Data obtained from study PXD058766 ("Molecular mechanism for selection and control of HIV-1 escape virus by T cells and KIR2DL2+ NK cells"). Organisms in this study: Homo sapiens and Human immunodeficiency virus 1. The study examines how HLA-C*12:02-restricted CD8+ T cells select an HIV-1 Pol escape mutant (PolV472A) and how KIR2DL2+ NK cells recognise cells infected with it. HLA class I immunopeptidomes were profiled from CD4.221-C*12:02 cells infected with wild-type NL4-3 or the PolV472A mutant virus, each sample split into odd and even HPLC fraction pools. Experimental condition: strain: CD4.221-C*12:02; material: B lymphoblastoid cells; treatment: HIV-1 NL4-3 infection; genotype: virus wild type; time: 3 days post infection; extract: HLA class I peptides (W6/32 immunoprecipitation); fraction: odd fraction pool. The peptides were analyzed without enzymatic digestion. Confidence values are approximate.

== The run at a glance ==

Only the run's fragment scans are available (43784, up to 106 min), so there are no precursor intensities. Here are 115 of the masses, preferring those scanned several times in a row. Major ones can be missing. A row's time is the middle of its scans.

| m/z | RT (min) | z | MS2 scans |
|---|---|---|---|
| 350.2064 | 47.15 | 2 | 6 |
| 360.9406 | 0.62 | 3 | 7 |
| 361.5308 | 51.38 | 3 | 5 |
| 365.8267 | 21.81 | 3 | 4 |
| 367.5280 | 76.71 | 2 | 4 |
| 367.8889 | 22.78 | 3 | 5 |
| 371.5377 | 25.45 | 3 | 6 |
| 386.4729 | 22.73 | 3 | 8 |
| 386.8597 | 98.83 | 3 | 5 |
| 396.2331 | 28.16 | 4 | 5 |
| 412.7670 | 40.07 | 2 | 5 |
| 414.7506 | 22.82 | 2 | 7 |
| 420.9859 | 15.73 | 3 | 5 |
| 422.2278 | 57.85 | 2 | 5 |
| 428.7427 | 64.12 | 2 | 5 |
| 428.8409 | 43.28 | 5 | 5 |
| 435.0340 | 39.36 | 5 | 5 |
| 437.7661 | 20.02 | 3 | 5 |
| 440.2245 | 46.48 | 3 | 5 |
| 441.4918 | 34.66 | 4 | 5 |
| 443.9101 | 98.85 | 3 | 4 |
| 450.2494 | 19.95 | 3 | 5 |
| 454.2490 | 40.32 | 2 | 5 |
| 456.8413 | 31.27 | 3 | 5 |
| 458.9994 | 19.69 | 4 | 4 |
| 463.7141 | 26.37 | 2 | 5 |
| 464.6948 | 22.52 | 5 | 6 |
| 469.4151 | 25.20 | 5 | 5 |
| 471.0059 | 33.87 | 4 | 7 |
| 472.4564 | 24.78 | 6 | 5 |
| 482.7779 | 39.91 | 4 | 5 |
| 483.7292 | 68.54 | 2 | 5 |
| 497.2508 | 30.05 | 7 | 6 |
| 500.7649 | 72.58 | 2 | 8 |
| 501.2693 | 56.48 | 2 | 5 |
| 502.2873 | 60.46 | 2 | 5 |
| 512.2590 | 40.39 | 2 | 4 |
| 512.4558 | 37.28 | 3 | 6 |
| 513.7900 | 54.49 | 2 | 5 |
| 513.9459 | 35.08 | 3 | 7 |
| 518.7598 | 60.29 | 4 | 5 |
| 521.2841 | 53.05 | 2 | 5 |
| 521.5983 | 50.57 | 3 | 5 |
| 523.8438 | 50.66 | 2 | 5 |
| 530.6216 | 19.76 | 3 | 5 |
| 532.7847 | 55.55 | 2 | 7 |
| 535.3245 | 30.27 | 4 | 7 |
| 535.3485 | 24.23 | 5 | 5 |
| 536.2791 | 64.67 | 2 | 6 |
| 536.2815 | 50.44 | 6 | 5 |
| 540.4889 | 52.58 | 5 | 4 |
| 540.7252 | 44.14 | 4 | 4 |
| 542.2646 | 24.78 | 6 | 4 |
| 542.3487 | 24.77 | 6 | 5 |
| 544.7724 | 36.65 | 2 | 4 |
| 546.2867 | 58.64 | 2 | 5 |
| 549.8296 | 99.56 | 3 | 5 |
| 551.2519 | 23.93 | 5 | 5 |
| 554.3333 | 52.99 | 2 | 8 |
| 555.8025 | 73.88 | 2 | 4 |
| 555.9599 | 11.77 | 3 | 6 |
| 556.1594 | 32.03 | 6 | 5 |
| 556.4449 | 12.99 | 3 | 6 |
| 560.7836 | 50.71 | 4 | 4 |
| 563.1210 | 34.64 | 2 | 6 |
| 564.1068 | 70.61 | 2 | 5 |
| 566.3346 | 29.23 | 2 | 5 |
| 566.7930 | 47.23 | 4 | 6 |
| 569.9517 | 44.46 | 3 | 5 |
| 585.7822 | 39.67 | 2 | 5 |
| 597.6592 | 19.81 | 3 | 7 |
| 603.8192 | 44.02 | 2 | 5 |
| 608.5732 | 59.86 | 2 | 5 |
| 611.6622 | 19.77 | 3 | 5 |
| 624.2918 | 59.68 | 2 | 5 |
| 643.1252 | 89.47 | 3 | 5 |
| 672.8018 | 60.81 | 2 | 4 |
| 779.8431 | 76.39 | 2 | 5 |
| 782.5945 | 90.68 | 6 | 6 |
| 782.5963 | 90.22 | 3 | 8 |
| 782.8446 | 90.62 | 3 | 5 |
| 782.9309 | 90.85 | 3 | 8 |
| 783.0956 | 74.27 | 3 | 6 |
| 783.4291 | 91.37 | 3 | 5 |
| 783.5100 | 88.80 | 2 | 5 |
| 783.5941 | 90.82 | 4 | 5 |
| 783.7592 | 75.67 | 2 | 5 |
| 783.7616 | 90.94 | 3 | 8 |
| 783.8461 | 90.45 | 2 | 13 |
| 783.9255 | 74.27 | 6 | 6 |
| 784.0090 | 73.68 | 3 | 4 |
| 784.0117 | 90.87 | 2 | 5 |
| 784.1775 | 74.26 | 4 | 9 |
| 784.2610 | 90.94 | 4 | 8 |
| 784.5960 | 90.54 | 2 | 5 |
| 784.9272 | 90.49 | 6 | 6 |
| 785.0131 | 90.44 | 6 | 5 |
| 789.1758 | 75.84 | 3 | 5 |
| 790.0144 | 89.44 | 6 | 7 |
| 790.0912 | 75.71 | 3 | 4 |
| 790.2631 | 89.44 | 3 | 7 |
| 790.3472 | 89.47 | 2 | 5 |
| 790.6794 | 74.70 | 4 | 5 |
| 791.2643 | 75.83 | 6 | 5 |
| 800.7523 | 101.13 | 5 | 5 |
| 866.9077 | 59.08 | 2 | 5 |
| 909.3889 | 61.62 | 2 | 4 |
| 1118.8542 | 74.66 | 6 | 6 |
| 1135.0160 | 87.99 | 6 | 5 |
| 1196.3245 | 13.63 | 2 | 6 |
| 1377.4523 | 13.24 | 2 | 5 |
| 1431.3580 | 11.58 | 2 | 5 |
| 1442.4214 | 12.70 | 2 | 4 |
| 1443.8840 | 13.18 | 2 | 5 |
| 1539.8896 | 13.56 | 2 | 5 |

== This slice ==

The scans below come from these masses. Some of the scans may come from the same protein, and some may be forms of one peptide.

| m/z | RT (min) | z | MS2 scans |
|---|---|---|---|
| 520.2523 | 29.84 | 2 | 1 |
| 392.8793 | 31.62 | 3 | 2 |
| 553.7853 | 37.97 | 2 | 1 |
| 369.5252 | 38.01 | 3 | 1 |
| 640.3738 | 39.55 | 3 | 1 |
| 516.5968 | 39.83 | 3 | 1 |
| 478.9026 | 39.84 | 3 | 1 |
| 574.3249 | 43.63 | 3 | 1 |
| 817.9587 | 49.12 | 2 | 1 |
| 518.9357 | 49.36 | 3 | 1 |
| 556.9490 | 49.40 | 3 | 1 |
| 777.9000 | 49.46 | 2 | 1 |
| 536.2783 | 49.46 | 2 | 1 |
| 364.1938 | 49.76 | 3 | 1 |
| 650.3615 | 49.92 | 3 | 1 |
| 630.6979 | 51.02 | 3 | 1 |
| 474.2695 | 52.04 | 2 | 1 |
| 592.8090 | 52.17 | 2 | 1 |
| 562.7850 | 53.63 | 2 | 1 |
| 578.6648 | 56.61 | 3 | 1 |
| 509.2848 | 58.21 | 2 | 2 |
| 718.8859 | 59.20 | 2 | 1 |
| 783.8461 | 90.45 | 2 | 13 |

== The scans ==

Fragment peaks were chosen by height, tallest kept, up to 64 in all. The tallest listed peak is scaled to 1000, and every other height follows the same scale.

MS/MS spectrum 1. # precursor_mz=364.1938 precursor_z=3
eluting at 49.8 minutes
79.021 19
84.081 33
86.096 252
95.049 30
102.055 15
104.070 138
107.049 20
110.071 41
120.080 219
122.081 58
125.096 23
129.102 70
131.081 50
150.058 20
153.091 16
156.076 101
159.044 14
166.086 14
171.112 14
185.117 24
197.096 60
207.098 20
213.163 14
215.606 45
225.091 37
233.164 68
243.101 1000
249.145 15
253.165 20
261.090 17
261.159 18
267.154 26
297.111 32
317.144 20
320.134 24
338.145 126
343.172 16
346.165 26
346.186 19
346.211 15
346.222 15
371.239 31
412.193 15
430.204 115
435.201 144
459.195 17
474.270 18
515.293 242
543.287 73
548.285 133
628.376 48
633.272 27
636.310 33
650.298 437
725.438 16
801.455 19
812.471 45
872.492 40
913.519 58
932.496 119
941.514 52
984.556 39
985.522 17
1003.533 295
Interpretation: SARDLLREM, probability 0.99
Peaks accounted for: imm L/I 86.10; imm E 102.06; a2 131.08; y1 150.06; b4^2 215.61; y2-H2O 261.09; ARD internal 343.17; b4-H2O 412.19; b4 430.20; y3 435.20; a5 515.29; b5 543.29; y4 548.29; b7 812.47; a8 913.52; y7 932.50; b8 941.51; y8-H2O 985.52; y8 1003.53

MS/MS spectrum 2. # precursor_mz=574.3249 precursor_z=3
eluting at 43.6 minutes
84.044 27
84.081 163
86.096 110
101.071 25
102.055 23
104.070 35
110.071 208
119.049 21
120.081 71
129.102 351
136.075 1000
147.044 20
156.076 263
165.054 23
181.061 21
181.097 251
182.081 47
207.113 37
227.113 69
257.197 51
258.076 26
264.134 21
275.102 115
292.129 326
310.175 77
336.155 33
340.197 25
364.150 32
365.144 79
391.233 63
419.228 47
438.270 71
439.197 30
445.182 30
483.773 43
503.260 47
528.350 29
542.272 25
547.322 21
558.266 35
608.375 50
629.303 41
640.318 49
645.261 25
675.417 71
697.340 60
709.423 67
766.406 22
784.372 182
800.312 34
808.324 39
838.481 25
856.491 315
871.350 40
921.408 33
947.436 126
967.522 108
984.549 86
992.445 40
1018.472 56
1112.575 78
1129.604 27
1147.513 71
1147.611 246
Interpretation: KATVIEGKQYDSILR, probability 0.30; or anything else, probability 0.70
Peaks accounted for: imm E-H2O 84.04; imm K-NH3 84.08; imm L/I 86.10; imm Q 101.07; imm E 102.06; imm Y 136.08; y6 766.41
Likely co-fragmented peptide: YQFTGIKKY, charge 2, m/z 574.31; its peaks: y1 182.08; b2 292.13; y2 310.18; y3 438.27; b3 439.20; y5 608.38; y6 709.42; y7 856.49; y8 984.55

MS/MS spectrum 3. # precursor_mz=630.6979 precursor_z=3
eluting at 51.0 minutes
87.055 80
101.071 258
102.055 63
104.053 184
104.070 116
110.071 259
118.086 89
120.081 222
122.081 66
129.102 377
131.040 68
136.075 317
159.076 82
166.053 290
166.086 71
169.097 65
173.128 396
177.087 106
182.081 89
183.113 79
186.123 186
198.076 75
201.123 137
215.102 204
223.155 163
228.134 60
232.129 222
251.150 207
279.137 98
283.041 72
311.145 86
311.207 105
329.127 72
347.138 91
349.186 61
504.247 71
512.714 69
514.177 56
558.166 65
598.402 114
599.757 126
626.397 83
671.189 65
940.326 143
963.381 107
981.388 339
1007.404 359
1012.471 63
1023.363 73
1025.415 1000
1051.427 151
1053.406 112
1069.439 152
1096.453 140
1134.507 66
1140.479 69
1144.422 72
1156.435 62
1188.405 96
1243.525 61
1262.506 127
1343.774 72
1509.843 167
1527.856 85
Interpretation: RKEVIFSKQLNTTINV, probability 0.90
Peaks accounted for: imm N 87.06; imm Q 101.07; imm E 102.06; y1 118.09; imm F 120.08; y2-NH3 215.10; y2 232.13; a5 598.40; b5 626.40; b11 1343.77; b13-H2O 1527.86

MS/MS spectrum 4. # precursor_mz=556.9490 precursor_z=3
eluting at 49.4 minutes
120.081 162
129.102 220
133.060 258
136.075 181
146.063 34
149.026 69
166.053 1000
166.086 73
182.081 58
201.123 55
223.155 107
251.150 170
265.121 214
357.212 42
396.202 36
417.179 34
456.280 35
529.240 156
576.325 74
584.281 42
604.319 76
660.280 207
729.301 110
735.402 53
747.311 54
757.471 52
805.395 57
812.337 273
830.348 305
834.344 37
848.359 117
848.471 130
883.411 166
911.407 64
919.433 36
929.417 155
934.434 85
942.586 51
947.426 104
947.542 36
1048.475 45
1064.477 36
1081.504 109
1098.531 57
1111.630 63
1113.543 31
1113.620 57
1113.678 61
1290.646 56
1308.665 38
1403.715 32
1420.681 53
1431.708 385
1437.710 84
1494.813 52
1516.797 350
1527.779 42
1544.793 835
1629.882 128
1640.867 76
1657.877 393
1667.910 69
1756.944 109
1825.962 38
Interpretation: NGRYISNEFKVEVN, probability 0.99
Peaks accounted for: imm F 120.08; y1 133.06; imm Y 136.08; a5 576.33; b5 604.32; y6 735.40; b7 805.40; b8 934.43; b9-NH3 1064.48; b9 1081.50; b11-H2O 1290.65; b11 1308.67; b12-NH3 1420.68; b12 1437.71
Likely co-fragmented peptide: HIYDMSTVM[+15.9949], charge 2, m/z 556.74; its peaks: y1 166.05; b2 251.15; y2 265.12; b4 529.24; b5 660.28; b6 747.31; b7 848.36; b8 947.43

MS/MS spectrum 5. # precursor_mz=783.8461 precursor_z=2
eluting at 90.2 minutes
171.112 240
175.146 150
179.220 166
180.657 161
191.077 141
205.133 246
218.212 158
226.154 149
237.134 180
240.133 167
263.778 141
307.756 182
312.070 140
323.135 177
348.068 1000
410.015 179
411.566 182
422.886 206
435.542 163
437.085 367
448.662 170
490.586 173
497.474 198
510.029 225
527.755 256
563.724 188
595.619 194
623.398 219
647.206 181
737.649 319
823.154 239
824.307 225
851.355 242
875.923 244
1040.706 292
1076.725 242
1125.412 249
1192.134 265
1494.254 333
Interpretation: none found

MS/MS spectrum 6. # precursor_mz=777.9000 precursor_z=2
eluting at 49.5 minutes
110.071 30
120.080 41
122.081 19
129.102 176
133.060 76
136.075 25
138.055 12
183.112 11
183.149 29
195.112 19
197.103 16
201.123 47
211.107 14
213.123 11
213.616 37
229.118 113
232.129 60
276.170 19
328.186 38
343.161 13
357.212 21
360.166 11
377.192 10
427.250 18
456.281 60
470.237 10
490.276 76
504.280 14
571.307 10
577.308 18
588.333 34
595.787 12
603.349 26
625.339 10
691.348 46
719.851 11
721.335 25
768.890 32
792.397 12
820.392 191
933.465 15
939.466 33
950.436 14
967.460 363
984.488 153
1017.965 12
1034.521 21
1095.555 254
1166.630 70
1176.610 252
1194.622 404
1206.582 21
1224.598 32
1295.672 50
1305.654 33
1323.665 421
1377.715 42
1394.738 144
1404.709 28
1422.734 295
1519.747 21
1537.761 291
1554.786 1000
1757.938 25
Against scan 4, this peptide measures about 114.04 Da lighter. Shared peaks include scan 4's y1. Moved by the same mass: scan 4's b5 to 490.28 (b4 here), b7 to 691.35 (b6 here), b8 to 820.39 (b7 here), b9 to 967.46 (b8 here), b11 to 1194.62 (b10 here).
Interpretation: GRYISNEFKVEVN, probability 0.99
Peaks accounted for: imm F 120.08; y1 133.06; imm Y 136.08; IS-H2O internal 183.11; b2-NH3 197.10; IS internal 201.12; VE-H2O internal 211.11; VE internal 229.12; y2 232.13; FK internal 276.17; VEV internal 328.19; y3-H2O 343.16; KVE internal 357.21; b3-NH3 360.17; b3 377.19; KVEV internal 456.28; b4 490.28; EFKV internal 504.28; y5-NH3 571.31; b5 577.31; y5 588.33; b6 691.35; parent-H2O^2 768.89; a7 792.40; b7 820.39; a8 939.47; b8-NH3 950.44; b8 967.46; b9 1095.56; a10 1166.63; b10-H2O 1176.61; b10 1194.62; a11 1295.67; b11-H2O 1305.65; b11 1323.67; a12 1394.74; b12 1422.73; parent 1554.79

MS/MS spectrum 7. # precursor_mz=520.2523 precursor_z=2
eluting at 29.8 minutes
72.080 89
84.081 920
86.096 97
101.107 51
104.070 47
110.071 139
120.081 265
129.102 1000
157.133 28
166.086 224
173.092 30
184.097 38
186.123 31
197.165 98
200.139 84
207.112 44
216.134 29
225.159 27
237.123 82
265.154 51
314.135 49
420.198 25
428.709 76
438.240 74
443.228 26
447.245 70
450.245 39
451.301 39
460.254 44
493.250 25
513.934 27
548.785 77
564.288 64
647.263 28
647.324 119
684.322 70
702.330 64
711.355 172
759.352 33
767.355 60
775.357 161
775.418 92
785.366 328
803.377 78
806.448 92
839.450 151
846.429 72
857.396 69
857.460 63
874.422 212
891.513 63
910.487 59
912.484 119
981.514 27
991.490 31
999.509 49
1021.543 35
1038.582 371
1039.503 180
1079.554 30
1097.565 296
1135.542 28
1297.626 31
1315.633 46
Interpretation: HTHPTQTAF, probability 0.60; or anything else, probability 0.40
Peaks accounted for: imm H 110.07; imm F 120.08; y1 166.09; y2 237.12; b8-H2O^2 428.71; b6-H2O 684.32; b6 702.33; b7-H2O 785.37; b7 803.38; b8 874.42

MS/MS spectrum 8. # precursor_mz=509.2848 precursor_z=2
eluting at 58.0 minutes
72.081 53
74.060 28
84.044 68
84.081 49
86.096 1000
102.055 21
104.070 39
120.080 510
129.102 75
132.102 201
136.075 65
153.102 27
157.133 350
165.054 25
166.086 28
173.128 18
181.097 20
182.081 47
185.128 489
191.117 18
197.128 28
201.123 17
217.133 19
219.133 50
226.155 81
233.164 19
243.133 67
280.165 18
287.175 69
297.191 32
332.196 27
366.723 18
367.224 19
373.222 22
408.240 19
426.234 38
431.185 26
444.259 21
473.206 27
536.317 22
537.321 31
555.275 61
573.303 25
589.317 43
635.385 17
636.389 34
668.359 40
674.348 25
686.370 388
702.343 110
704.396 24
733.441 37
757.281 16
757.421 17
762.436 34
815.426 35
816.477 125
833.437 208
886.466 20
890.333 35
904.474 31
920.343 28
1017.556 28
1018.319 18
Interpretation: IAFPKAEEL, probability 0.99
Peaks accounted for: imm E-H2O 84.04; imm K-NH3 84.08; imm L/I 86.10; imm E 102.06; imm F 120.08; y1 132.10; a2 157.13; b2 185.13; PK internal 226.16; y2-H2O 243.13; PKA internal 297.19; b3 332.20; FPK internal 373.22; PKAE internal 426.23; AFPK internal 444.26; PKAEE internal 555.28; y5 589.32; y6-H2O 668.36; y6 686.37; b7 757.42; y7-H2O 815.43; y7 833.44; b8 886.47; y8 904.47; parent 1017.56

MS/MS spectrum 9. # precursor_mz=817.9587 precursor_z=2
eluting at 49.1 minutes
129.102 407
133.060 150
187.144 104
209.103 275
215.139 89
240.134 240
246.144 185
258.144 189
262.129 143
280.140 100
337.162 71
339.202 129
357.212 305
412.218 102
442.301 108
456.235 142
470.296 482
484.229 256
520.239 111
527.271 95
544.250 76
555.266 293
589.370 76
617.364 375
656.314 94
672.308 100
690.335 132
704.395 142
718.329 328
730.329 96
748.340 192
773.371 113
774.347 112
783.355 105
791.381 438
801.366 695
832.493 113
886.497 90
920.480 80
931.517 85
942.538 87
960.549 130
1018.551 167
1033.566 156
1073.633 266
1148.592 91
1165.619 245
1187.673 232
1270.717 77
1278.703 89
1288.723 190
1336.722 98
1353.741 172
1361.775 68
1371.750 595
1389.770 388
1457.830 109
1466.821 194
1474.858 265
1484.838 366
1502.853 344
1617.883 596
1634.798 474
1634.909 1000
Interpretation: KEVIFSKQLNTTIN, probability 0.99
Peaks accounted for: y1 133.06; TI-CO internal 187.14; TI internal 215.14; b2-H2O 240.13; y2 246.14; b2 258.14; b3-H2O 339.20; b3 357.21; a4 442.30; b4 470.30; a5 589.37; b5 617.36; b6 704.40; b7 832.49; y8 931.52; b8-H2O 942.54; b8 960.55; y9 1018.55; b9 1073.63; y10-NH3 1148.59; y10 1165.62; b10 1187.67; b11-H2O 1270.72; y11 1278.70; b11 1288.72; a12 1361.78; b12-H2O 1371.75; b12 1389.77; a13 1474.86; b13-H2O 1484.84; b13 1502.85; parent 1634.91

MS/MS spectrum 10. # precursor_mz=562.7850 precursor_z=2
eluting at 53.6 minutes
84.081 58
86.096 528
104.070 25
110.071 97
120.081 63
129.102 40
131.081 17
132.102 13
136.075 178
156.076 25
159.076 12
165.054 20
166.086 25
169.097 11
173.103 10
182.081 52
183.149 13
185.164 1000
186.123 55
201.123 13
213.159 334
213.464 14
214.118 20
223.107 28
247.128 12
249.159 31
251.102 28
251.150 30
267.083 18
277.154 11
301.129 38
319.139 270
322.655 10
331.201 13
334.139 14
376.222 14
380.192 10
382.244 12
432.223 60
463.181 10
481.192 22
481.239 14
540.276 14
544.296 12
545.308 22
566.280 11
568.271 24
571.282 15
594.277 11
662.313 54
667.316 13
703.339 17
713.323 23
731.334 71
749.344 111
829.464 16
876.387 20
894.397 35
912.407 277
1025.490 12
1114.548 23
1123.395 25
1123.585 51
Interpretation: VIYSTEIHY, probability 0.99
Peaks accounted for: imm L/I 86.10; imm H 110.07; imm Y 136.08; y1 182.08; a2 185.16; b2 213.16; YS-CO internal 223.11; IY-CO internal 249.16; YS internal 251.10; IH internal 251.15; IY internal 277.15; y2-H2O 301.13; y2 319.14; y5-H2O^2 322.66; b3 376.22; EIH internal 380.19; y3 432.22; YSTE internal 481.19; TEIH internal 481.24; y5 662.31; y6-H2O 731.33; y6 749.34; y7-H2O 894.40; y7 912.41; y8 1025.49

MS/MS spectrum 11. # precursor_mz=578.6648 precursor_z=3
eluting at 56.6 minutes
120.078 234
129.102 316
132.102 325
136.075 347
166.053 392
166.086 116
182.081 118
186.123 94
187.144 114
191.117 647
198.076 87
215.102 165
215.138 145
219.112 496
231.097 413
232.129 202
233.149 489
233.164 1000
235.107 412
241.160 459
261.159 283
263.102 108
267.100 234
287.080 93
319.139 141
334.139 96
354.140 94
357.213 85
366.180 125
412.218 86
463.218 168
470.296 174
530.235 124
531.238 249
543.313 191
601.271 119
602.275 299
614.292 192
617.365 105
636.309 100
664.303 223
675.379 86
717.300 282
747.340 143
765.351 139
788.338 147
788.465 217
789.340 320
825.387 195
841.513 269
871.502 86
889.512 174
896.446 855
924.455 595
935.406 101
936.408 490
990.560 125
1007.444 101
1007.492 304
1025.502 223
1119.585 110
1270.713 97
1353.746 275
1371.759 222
Relative to scan 9, the neutral mass is about 99.07 Da heavier. Shared peaks include that scan's b3, b4 and b5. Shifted by that mass: scan 9's y1 to 232.13 (y2 here).
Interpretation: KEVIFSKQLNTTINV, probability 0.90
Peaks accounted for: imm F 120.08; y2-NH3 215.10; y2 232.13; b3 357.21; b4 470.30; b5 617.37; b11-H2O 1270.71; b12-H2O 1371.76

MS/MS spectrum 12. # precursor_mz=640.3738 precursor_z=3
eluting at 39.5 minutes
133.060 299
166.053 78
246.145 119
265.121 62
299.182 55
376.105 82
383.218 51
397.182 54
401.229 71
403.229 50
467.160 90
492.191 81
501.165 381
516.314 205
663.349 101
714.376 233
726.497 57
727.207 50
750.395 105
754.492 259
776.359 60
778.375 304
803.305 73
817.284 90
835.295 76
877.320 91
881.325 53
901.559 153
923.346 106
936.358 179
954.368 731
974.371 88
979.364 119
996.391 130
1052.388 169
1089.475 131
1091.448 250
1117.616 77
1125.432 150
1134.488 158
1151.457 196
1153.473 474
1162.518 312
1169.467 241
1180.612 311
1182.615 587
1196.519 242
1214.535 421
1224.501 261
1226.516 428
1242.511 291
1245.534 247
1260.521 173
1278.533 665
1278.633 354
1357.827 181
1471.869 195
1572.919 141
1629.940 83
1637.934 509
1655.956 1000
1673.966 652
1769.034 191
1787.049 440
Against scan 9, this peptide measures about 284.20 Da heavier. The peaks in common include that scan's y1 and y2. Shifted by that mass: that scan's b4 to 754.49 (b6 here), b5 to 901.56 (b7 here), b9 to 1357.83 (b11 here), b10 to 1471.87 (b12 here), b11 to 1572.92 (b13 here).
Interpretation: KRKEVIFSKQLNTTIN, probability 0.90
Peaks accounted for: y1 133.06; y2 246.15; a6 726.50; b6 754.49; b7 901.56; b11 1357.83; b12 1471.87; b13 1572.92; b14-H2O 1655.96; b14 1673.97; b15-H2O 1769.03; b15 1787.05

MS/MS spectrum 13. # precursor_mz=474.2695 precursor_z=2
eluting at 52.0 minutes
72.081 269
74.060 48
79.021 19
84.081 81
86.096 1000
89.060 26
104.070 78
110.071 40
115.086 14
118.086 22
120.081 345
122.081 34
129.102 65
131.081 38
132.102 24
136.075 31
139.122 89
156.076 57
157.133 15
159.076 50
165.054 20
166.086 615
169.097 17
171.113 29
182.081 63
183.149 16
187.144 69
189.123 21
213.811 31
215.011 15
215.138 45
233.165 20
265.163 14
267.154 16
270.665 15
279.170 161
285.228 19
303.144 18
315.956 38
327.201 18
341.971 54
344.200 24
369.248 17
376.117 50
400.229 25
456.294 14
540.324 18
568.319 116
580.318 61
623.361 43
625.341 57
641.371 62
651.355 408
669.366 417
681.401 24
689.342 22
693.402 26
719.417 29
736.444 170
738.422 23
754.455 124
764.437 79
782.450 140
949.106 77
Interpretation: AARTPATLF, probability 0.99
Peaks accounted for: imm T 74.06; imm L/I 86.10; a2 115.09; imm F 120.08; y1 166.09; PA internal 169.10; TL-CO internal 187.14; TL internal 215.14; y2 279.17; b4 400.23; a6 540.32; b6 568.32; a7 641.37; b7-H2O 651.36; b7 669.37; a8 754.46; b8-H2O 764.44; b8 782.45

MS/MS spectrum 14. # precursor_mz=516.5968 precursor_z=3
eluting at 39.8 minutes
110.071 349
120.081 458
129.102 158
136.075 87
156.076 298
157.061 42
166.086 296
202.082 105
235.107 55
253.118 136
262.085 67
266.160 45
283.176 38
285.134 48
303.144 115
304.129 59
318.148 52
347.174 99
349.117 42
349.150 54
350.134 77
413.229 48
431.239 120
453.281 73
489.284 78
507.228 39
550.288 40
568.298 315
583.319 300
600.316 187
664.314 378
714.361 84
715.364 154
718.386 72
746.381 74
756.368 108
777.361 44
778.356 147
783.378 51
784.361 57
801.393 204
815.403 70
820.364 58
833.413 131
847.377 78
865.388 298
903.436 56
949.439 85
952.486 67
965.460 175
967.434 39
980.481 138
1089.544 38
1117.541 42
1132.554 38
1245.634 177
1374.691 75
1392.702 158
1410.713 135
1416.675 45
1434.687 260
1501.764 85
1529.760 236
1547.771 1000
Interpretation: LPRTDYSFHKFH, probability 0.99
Peaks accounted for: imm H 110.07; imm F 120.08; imm Y 136.08; y1 156.08; SF internal 235.11; HK internal 266.16; y2-H2O 285.13; y2 303.14; y3-H2O 413.23; y3 431.24; y4-H2O 550.29; y4 568.30; b5 583.32; y5 715.36; a6 718.39; b6 746.38; b7-H2O 815.40; b7 833.41; a8 952.49; y7 965.46; b8 980.48; a9 1089.54; b9 1117.54; b10 1245.63; b11-H2O 1374.69; b11 1392.70; y11-H2O 1416.68; y11 1434.69; parent 1547.77

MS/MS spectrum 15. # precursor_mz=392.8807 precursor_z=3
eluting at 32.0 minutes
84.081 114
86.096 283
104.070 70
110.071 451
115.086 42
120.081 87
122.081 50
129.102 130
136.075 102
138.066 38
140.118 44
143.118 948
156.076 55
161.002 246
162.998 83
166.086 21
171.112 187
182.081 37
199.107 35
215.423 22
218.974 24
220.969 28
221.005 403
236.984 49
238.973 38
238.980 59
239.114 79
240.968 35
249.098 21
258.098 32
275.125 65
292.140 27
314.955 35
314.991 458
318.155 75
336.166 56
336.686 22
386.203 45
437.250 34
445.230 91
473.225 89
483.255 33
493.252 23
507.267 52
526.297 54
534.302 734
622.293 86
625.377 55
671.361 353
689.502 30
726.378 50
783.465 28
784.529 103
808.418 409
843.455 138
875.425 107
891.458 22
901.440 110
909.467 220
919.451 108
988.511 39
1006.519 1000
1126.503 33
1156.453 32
Interpretation: GIPTHHPRVY, probability 0.99
Peaks accounted for: imm L/I 86.10; imm H 110.07; imm Y 136.08; a2 143.12; b2 171.11; y1 182.08; PT internal 199.11; TH internal 239.11; HH internal 275.13; PTH-H2O internal 318.16; PTH internal 336.17; y3 437.25; PTHH internal 473.23; y4 534.30; y5 671.36; PTHHPR internal 726.38; y6 808.42; y7-H2O 891.46; y7 909.47; y8-H2O 988.51; y8 1006.52

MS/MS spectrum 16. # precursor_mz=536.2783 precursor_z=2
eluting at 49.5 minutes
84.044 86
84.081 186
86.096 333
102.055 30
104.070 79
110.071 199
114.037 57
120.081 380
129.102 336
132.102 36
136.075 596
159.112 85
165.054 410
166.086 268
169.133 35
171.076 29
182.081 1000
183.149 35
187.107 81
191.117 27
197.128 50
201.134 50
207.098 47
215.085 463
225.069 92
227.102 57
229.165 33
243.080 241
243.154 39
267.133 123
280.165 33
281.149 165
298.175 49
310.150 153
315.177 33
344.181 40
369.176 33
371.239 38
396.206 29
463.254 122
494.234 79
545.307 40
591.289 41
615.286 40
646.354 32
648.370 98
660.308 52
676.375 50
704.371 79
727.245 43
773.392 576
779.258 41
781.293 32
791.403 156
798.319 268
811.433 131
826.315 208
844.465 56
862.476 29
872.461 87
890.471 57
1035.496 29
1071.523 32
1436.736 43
Interpretation: TAHPSPLSVY, probability 0.99
Peaks accounted for: imm L/I 86.10; imm H 110.07; imm Y 136.08; SV-CO internal 159.11; y1 182.08; SV internal 187.11; SPL-H2O internal 280.17; y2 281.15; SPL internal 298.18; b3 310.15; b8^2 396.21; y4-H2O 463.25; b5 494.23; b6 591.29; a7 676.38; b7 704.37; b8-H2O 773.39; b8 791.40; a9 862.48; b9-H2O 872.46; b9 890.47

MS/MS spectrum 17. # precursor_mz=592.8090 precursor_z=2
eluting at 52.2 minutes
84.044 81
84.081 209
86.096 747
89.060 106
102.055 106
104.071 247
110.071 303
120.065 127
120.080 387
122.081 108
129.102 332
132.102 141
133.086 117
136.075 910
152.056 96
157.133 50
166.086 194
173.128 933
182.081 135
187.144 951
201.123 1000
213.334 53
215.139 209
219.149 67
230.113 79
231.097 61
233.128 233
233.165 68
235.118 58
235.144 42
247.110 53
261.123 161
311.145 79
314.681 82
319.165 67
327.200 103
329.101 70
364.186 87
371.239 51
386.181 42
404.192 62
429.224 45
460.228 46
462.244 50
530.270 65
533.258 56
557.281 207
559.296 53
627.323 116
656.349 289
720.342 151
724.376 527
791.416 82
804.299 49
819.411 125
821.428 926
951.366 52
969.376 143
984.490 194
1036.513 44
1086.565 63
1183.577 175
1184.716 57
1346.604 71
Interpretation: TVYPPPHQVF, probability 0.99
Peaks accounted for: imm Q-NH3 84.04; imm H 110.07; imm F 120.08; imm Y 136.08; y1 166.09; a2 173.13; b2 201.12; YP-CO internal 233.13; PH internal 235.12; YP internal 261.12; b3 364.19; PPPH internal 429.22; PPHQ internal 460.23; PHQV internal 462.24; y4 530.27; PPPHQ internal 557.28; PPHQV internal 559.30; y5 627.32; PPPHQV internal 656.35; y6 724.38; y7 821.43; y8 984.49

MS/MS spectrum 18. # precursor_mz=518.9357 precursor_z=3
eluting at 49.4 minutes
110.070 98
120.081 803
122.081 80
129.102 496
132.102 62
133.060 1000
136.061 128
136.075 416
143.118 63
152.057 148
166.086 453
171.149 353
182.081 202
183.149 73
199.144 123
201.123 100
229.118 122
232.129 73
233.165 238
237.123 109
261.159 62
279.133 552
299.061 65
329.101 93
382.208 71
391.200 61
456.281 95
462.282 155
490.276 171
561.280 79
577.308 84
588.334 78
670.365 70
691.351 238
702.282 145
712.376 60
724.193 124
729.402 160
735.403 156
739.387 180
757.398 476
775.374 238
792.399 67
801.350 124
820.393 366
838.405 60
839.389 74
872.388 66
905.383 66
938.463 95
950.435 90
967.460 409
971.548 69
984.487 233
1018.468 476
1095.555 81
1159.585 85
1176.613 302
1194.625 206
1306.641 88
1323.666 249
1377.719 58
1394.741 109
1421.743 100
The same neutral mass as scan 6, at another charge and at about the same time. The peaks in common include that scan's b7, b8, b9, b10, b11, y1, y2 and y5.
Interpretation: GRYISNEFKVEVN, probability 0.99
Peaks accounted for: imm F 120.08; y1 133.06; imm Y 136.08; IS internal 201.12; VE internal 229.12; y2 232.13; KVEV internal 456.28; a4 462.28; b4 490.28; b5 577.31; y5 588.33; b6 691.35; y6 735.40; a7 792.40; b7 820.39; b8-NH3 950.44; b8 967.46; b9 1095.56; b10-H2O 1176.61; b10 1194.63; b11-NH3 1306.64; b11 1323.67

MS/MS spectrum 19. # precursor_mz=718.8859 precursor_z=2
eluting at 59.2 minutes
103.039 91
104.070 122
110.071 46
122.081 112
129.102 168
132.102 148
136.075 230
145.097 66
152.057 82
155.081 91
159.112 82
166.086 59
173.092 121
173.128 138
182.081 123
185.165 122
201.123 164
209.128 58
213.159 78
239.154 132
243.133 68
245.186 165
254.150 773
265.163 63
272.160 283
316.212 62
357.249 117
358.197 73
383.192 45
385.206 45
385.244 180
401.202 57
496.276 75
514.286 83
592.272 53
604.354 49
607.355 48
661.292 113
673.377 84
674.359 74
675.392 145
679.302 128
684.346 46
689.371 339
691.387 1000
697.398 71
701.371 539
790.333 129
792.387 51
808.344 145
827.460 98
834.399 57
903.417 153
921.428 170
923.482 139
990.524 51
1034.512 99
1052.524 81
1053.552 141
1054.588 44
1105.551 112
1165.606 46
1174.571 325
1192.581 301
Interpretation: ATVIEGKQYDSIL, probability 0.99
Peaks accounted for: y1 132.10; imm Y 136.08; a2 145.10; b2-H2O 155.08; b2 173.09; y2 245.19; b3-H2O 254.15; b3 272.16; a4 357.25; b4 385.24; b5-H2O 496.28; b5 514.29; y12-H2O^2 674.36; b8 827.46; y8 923.48; b9 990.52; y9-H2O 1034.51; y9 1052.52; b10 1105.55; y10 1165.61; b11-H2O 1174.57; b11 1192.58

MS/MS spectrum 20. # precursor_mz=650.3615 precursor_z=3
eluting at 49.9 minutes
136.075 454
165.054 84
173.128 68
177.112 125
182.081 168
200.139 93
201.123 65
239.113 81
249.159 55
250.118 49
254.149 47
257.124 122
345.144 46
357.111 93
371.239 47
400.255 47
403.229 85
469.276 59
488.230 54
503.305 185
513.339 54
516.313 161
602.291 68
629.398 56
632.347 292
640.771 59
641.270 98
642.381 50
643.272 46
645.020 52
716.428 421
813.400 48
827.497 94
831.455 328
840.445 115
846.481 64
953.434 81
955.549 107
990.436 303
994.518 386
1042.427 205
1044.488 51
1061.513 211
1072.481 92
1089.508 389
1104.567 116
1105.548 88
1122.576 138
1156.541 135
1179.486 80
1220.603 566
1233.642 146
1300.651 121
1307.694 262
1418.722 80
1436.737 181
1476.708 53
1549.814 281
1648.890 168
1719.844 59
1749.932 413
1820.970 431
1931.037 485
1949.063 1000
Interpretation: KATVIEGKQYDSILRVE, probability 0.99
Peaks accounted for: imm Y 136.08; TV-CO internal 173.13; b2 200.14; TV internal 201.12; b4 400.26; y3 403.23; b9-H2O^2 469.28; b5 513.34; y4 516.31; y5 629.40; b6 642.38; y6 716.43; b8 827.50; y7 831.46; b9 955.55; y8 994.52; y9-H2O 1104.57; y9-NH3 1105.55; y9 1122.58; b11 1233.64; y11 1307.69; y12-H2O 1418.72; y12 1436.74; y13 1549.81; y14 1648.89; y15 1749.93; y16 1820.97; parent 1949.06

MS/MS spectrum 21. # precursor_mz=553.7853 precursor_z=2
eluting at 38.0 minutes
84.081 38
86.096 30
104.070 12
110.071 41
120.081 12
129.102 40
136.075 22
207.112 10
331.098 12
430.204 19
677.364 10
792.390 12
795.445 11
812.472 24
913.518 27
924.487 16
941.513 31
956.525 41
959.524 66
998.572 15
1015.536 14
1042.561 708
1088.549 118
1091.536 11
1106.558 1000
Compared with scan 1, this peptide measures about 16.00 Da heavier. Shared peaks include scan 1's b4, b7 and b8.
Interpretation: SARDLLREM[+15.9949], probability 0.90
Peaks accounted for: imm L/I 86.10; b4 430.20; y5 677.36; y6 792.39; b7-NH3 795.45; b7 812.47; a8 913.52; b8-NH3 924.49; b8 941.51; parent 1106.56

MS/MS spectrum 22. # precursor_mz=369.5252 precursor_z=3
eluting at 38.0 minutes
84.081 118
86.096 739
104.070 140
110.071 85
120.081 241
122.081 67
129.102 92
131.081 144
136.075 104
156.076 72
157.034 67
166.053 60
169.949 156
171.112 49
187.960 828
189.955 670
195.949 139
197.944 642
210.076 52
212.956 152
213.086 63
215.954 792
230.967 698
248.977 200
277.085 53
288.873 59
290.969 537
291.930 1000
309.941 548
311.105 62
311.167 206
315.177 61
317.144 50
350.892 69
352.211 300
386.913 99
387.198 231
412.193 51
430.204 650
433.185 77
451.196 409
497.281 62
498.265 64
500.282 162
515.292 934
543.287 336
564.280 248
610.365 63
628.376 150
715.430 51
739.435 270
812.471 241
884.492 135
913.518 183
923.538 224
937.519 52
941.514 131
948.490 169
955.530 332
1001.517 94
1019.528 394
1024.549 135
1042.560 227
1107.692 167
Same neutral mass as scan 21, in a different charge state and at about the same time. Recurring here: that scan's b4, b7 and b8.
Interpretation: SARDLLREM[+15.9949], probability 0.99
Peaks accounted for: imm L/I 86.10; a2 131.08; y1 166.05; y2-H2O 277.09; b3 315.18; y3-CH4SO 387.20; b4-H2O 412.19; b4 430.20; y3-H2O 433.19; y3 451.20; y4-CH4SO 500.28; a5 515.29; b5 543.29; y4 564.28; b7 812.47; y7-CH4SO 884.49; a8 913.52; b8 941.51; y7 948.49; y8-CH4SO 955.53; y8-H2O 1001.52; y8 1019.53

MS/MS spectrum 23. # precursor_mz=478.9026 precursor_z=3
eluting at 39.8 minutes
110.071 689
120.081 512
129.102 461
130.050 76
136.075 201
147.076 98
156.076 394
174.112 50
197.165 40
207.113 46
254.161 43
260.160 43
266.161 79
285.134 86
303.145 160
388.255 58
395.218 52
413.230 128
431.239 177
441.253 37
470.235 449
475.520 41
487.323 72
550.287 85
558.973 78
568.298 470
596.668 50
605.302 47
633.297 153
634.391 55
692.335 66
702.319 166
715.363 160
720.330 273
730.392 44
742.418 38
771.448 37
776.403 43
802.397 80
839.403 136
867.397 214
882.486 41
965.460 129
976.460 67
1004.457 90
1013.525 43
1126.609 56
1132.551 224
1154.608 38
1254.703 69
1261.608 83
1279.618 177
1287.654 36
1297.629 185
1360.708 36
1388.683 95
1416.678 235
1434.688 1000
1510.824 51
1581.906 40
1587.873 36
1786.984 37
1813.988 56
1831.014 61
Against scan 14, this peptide measures about 113.08 Da lighter. The peaks in common include that scan's y1, y2, y3, y4, y5 and y7. Shifted by that mass: scan 14's b5 to 470.24 (b4 here), b6 to 633.30 (b5 here), b7 to 720.33 (b6 here), b8 to 867.40 (b7 here), b9 to 1004.46 (b8 here).
Interpretation: PRTDYSFHKFH, probability 0.99
Peaks accounted for: imm H 110.07; imm F 120.08; imm Y 136.08; y1 156.08; b2 254.16; HK internal 266.16; y2-H2O 285.13; y2 303.15; y3-H2O 413.23; y3 431.24; b4 470.24; y4-H2O 550.29; y4 568.30; a5 605.30; b5 633.30; a6 692.34; b6-H2O 702.32; y5 715.36; b6 720.33; y6 802.40; a7 839.40; b7 867.40; y7 965.46; a8 976.46; b8 1004.46; b9 1132.55; b10-H2O 1261.61; b10 1279.62; parent 1434.69

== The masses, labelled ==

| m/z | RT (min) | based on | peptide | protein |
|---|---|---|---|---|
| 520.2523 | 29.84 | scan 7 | HTHPTQTAF (uncertain) | STAMBP (or a close relative), if the peptide is right |
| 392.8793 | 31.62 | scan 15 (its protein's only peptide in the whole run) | GIPTHHPRVY | BRI3 (rests on one peptide) |
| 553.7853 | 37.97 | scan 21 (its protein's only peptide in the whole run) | SARDLLREM[+15.9949] | ULK3 (rests on one peptide) |
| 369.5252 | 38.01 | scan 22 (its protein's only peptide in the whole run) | SARDLLREM[+15.9949] | ULK3 (rests on one peptide) |
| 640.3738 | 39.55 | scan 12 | KRKEVIFSKQLNTTIN | MSANTD4 |
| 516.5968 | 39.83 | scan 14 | LPRTDYSFHKFH | HLA-DPA1 |
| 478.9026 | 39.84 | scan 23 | PRTDYSFHKFH | HLA-DPA1 |
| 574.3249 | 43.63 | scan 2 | KATVIEGKQYDSILR (only a guess) | CLSTN1, if the peptide is right |
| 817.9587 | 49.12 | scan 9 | KEVIFSKQLNTTIN | MSANTD4 |
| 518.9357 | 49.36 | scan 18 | GRYISNEFKVEVN | CLSTN1 |
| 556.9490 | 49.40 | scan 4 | NGRYISNEFKVEVN | CLSTN1 |
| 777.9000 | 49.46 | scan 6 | GRYISNEFKVEVN | CLSTN1 |
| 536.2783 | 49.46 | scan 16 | TAHPSPLSVY | UNG |
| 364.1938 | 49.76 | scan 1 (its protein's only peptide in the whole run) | SARDLLREM | ULK3 (rests on one peptide) |
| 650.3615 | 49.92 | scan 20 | KATVIEGKQYDSILRVE | CLSTN1 |
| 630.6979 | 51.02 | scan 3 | RKEVIFSKQLNTTINV | MSANTD4 |
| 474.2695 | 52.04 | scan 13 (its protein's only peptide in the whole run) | AARTPATLF | ATL2 (or a close relative) (rests on one peptide) |
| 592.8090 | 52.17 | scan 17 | TVYPPPHQVF | UNG |
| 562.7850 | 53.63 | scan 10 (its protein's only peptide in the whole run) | VIYSTEIHY | PLAC1 (rests on one peptide) |
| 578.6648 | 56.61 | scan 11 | KEVIFSKQLNTTINV | MSANTD4 |
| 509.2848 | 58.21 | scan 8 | IAFPKAEEL | STAMBP |
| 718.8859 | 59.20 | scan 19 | ATVIEGKQYDSIL | CLSTN1 |
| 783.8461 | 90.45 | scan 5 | unknown | - |

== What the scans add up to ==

- Scans 3, 9, 11 and 12: 4 peptides of Myb/SANT-like DNA-binding domain-containing protein 4 (MSANTD4, Q8NCY6). These scans cover residues 26-42 of its 345 residues.
- Scans 4, 6, 18, 19 and 20: 4 peptides of Calsyntenin-1 (CLSTN1, O94985). These scans cover residues 170-186 and 798-811 of its 981 residues. Scan 2 may belong here too.
- Scans 14 and 23: 2 peptides of HLA class II histocompatibility antigen, DP alpha 1 chain (HLA-DPA1, P20036). These scans cover residues 169-180 of its 260 residues.
- Scans 16 and 17: 2 peptides of Uracil-DNA glycosylase (UNG, P13051). These scans cover residues 126-135 and 275-284 of its 313 residues.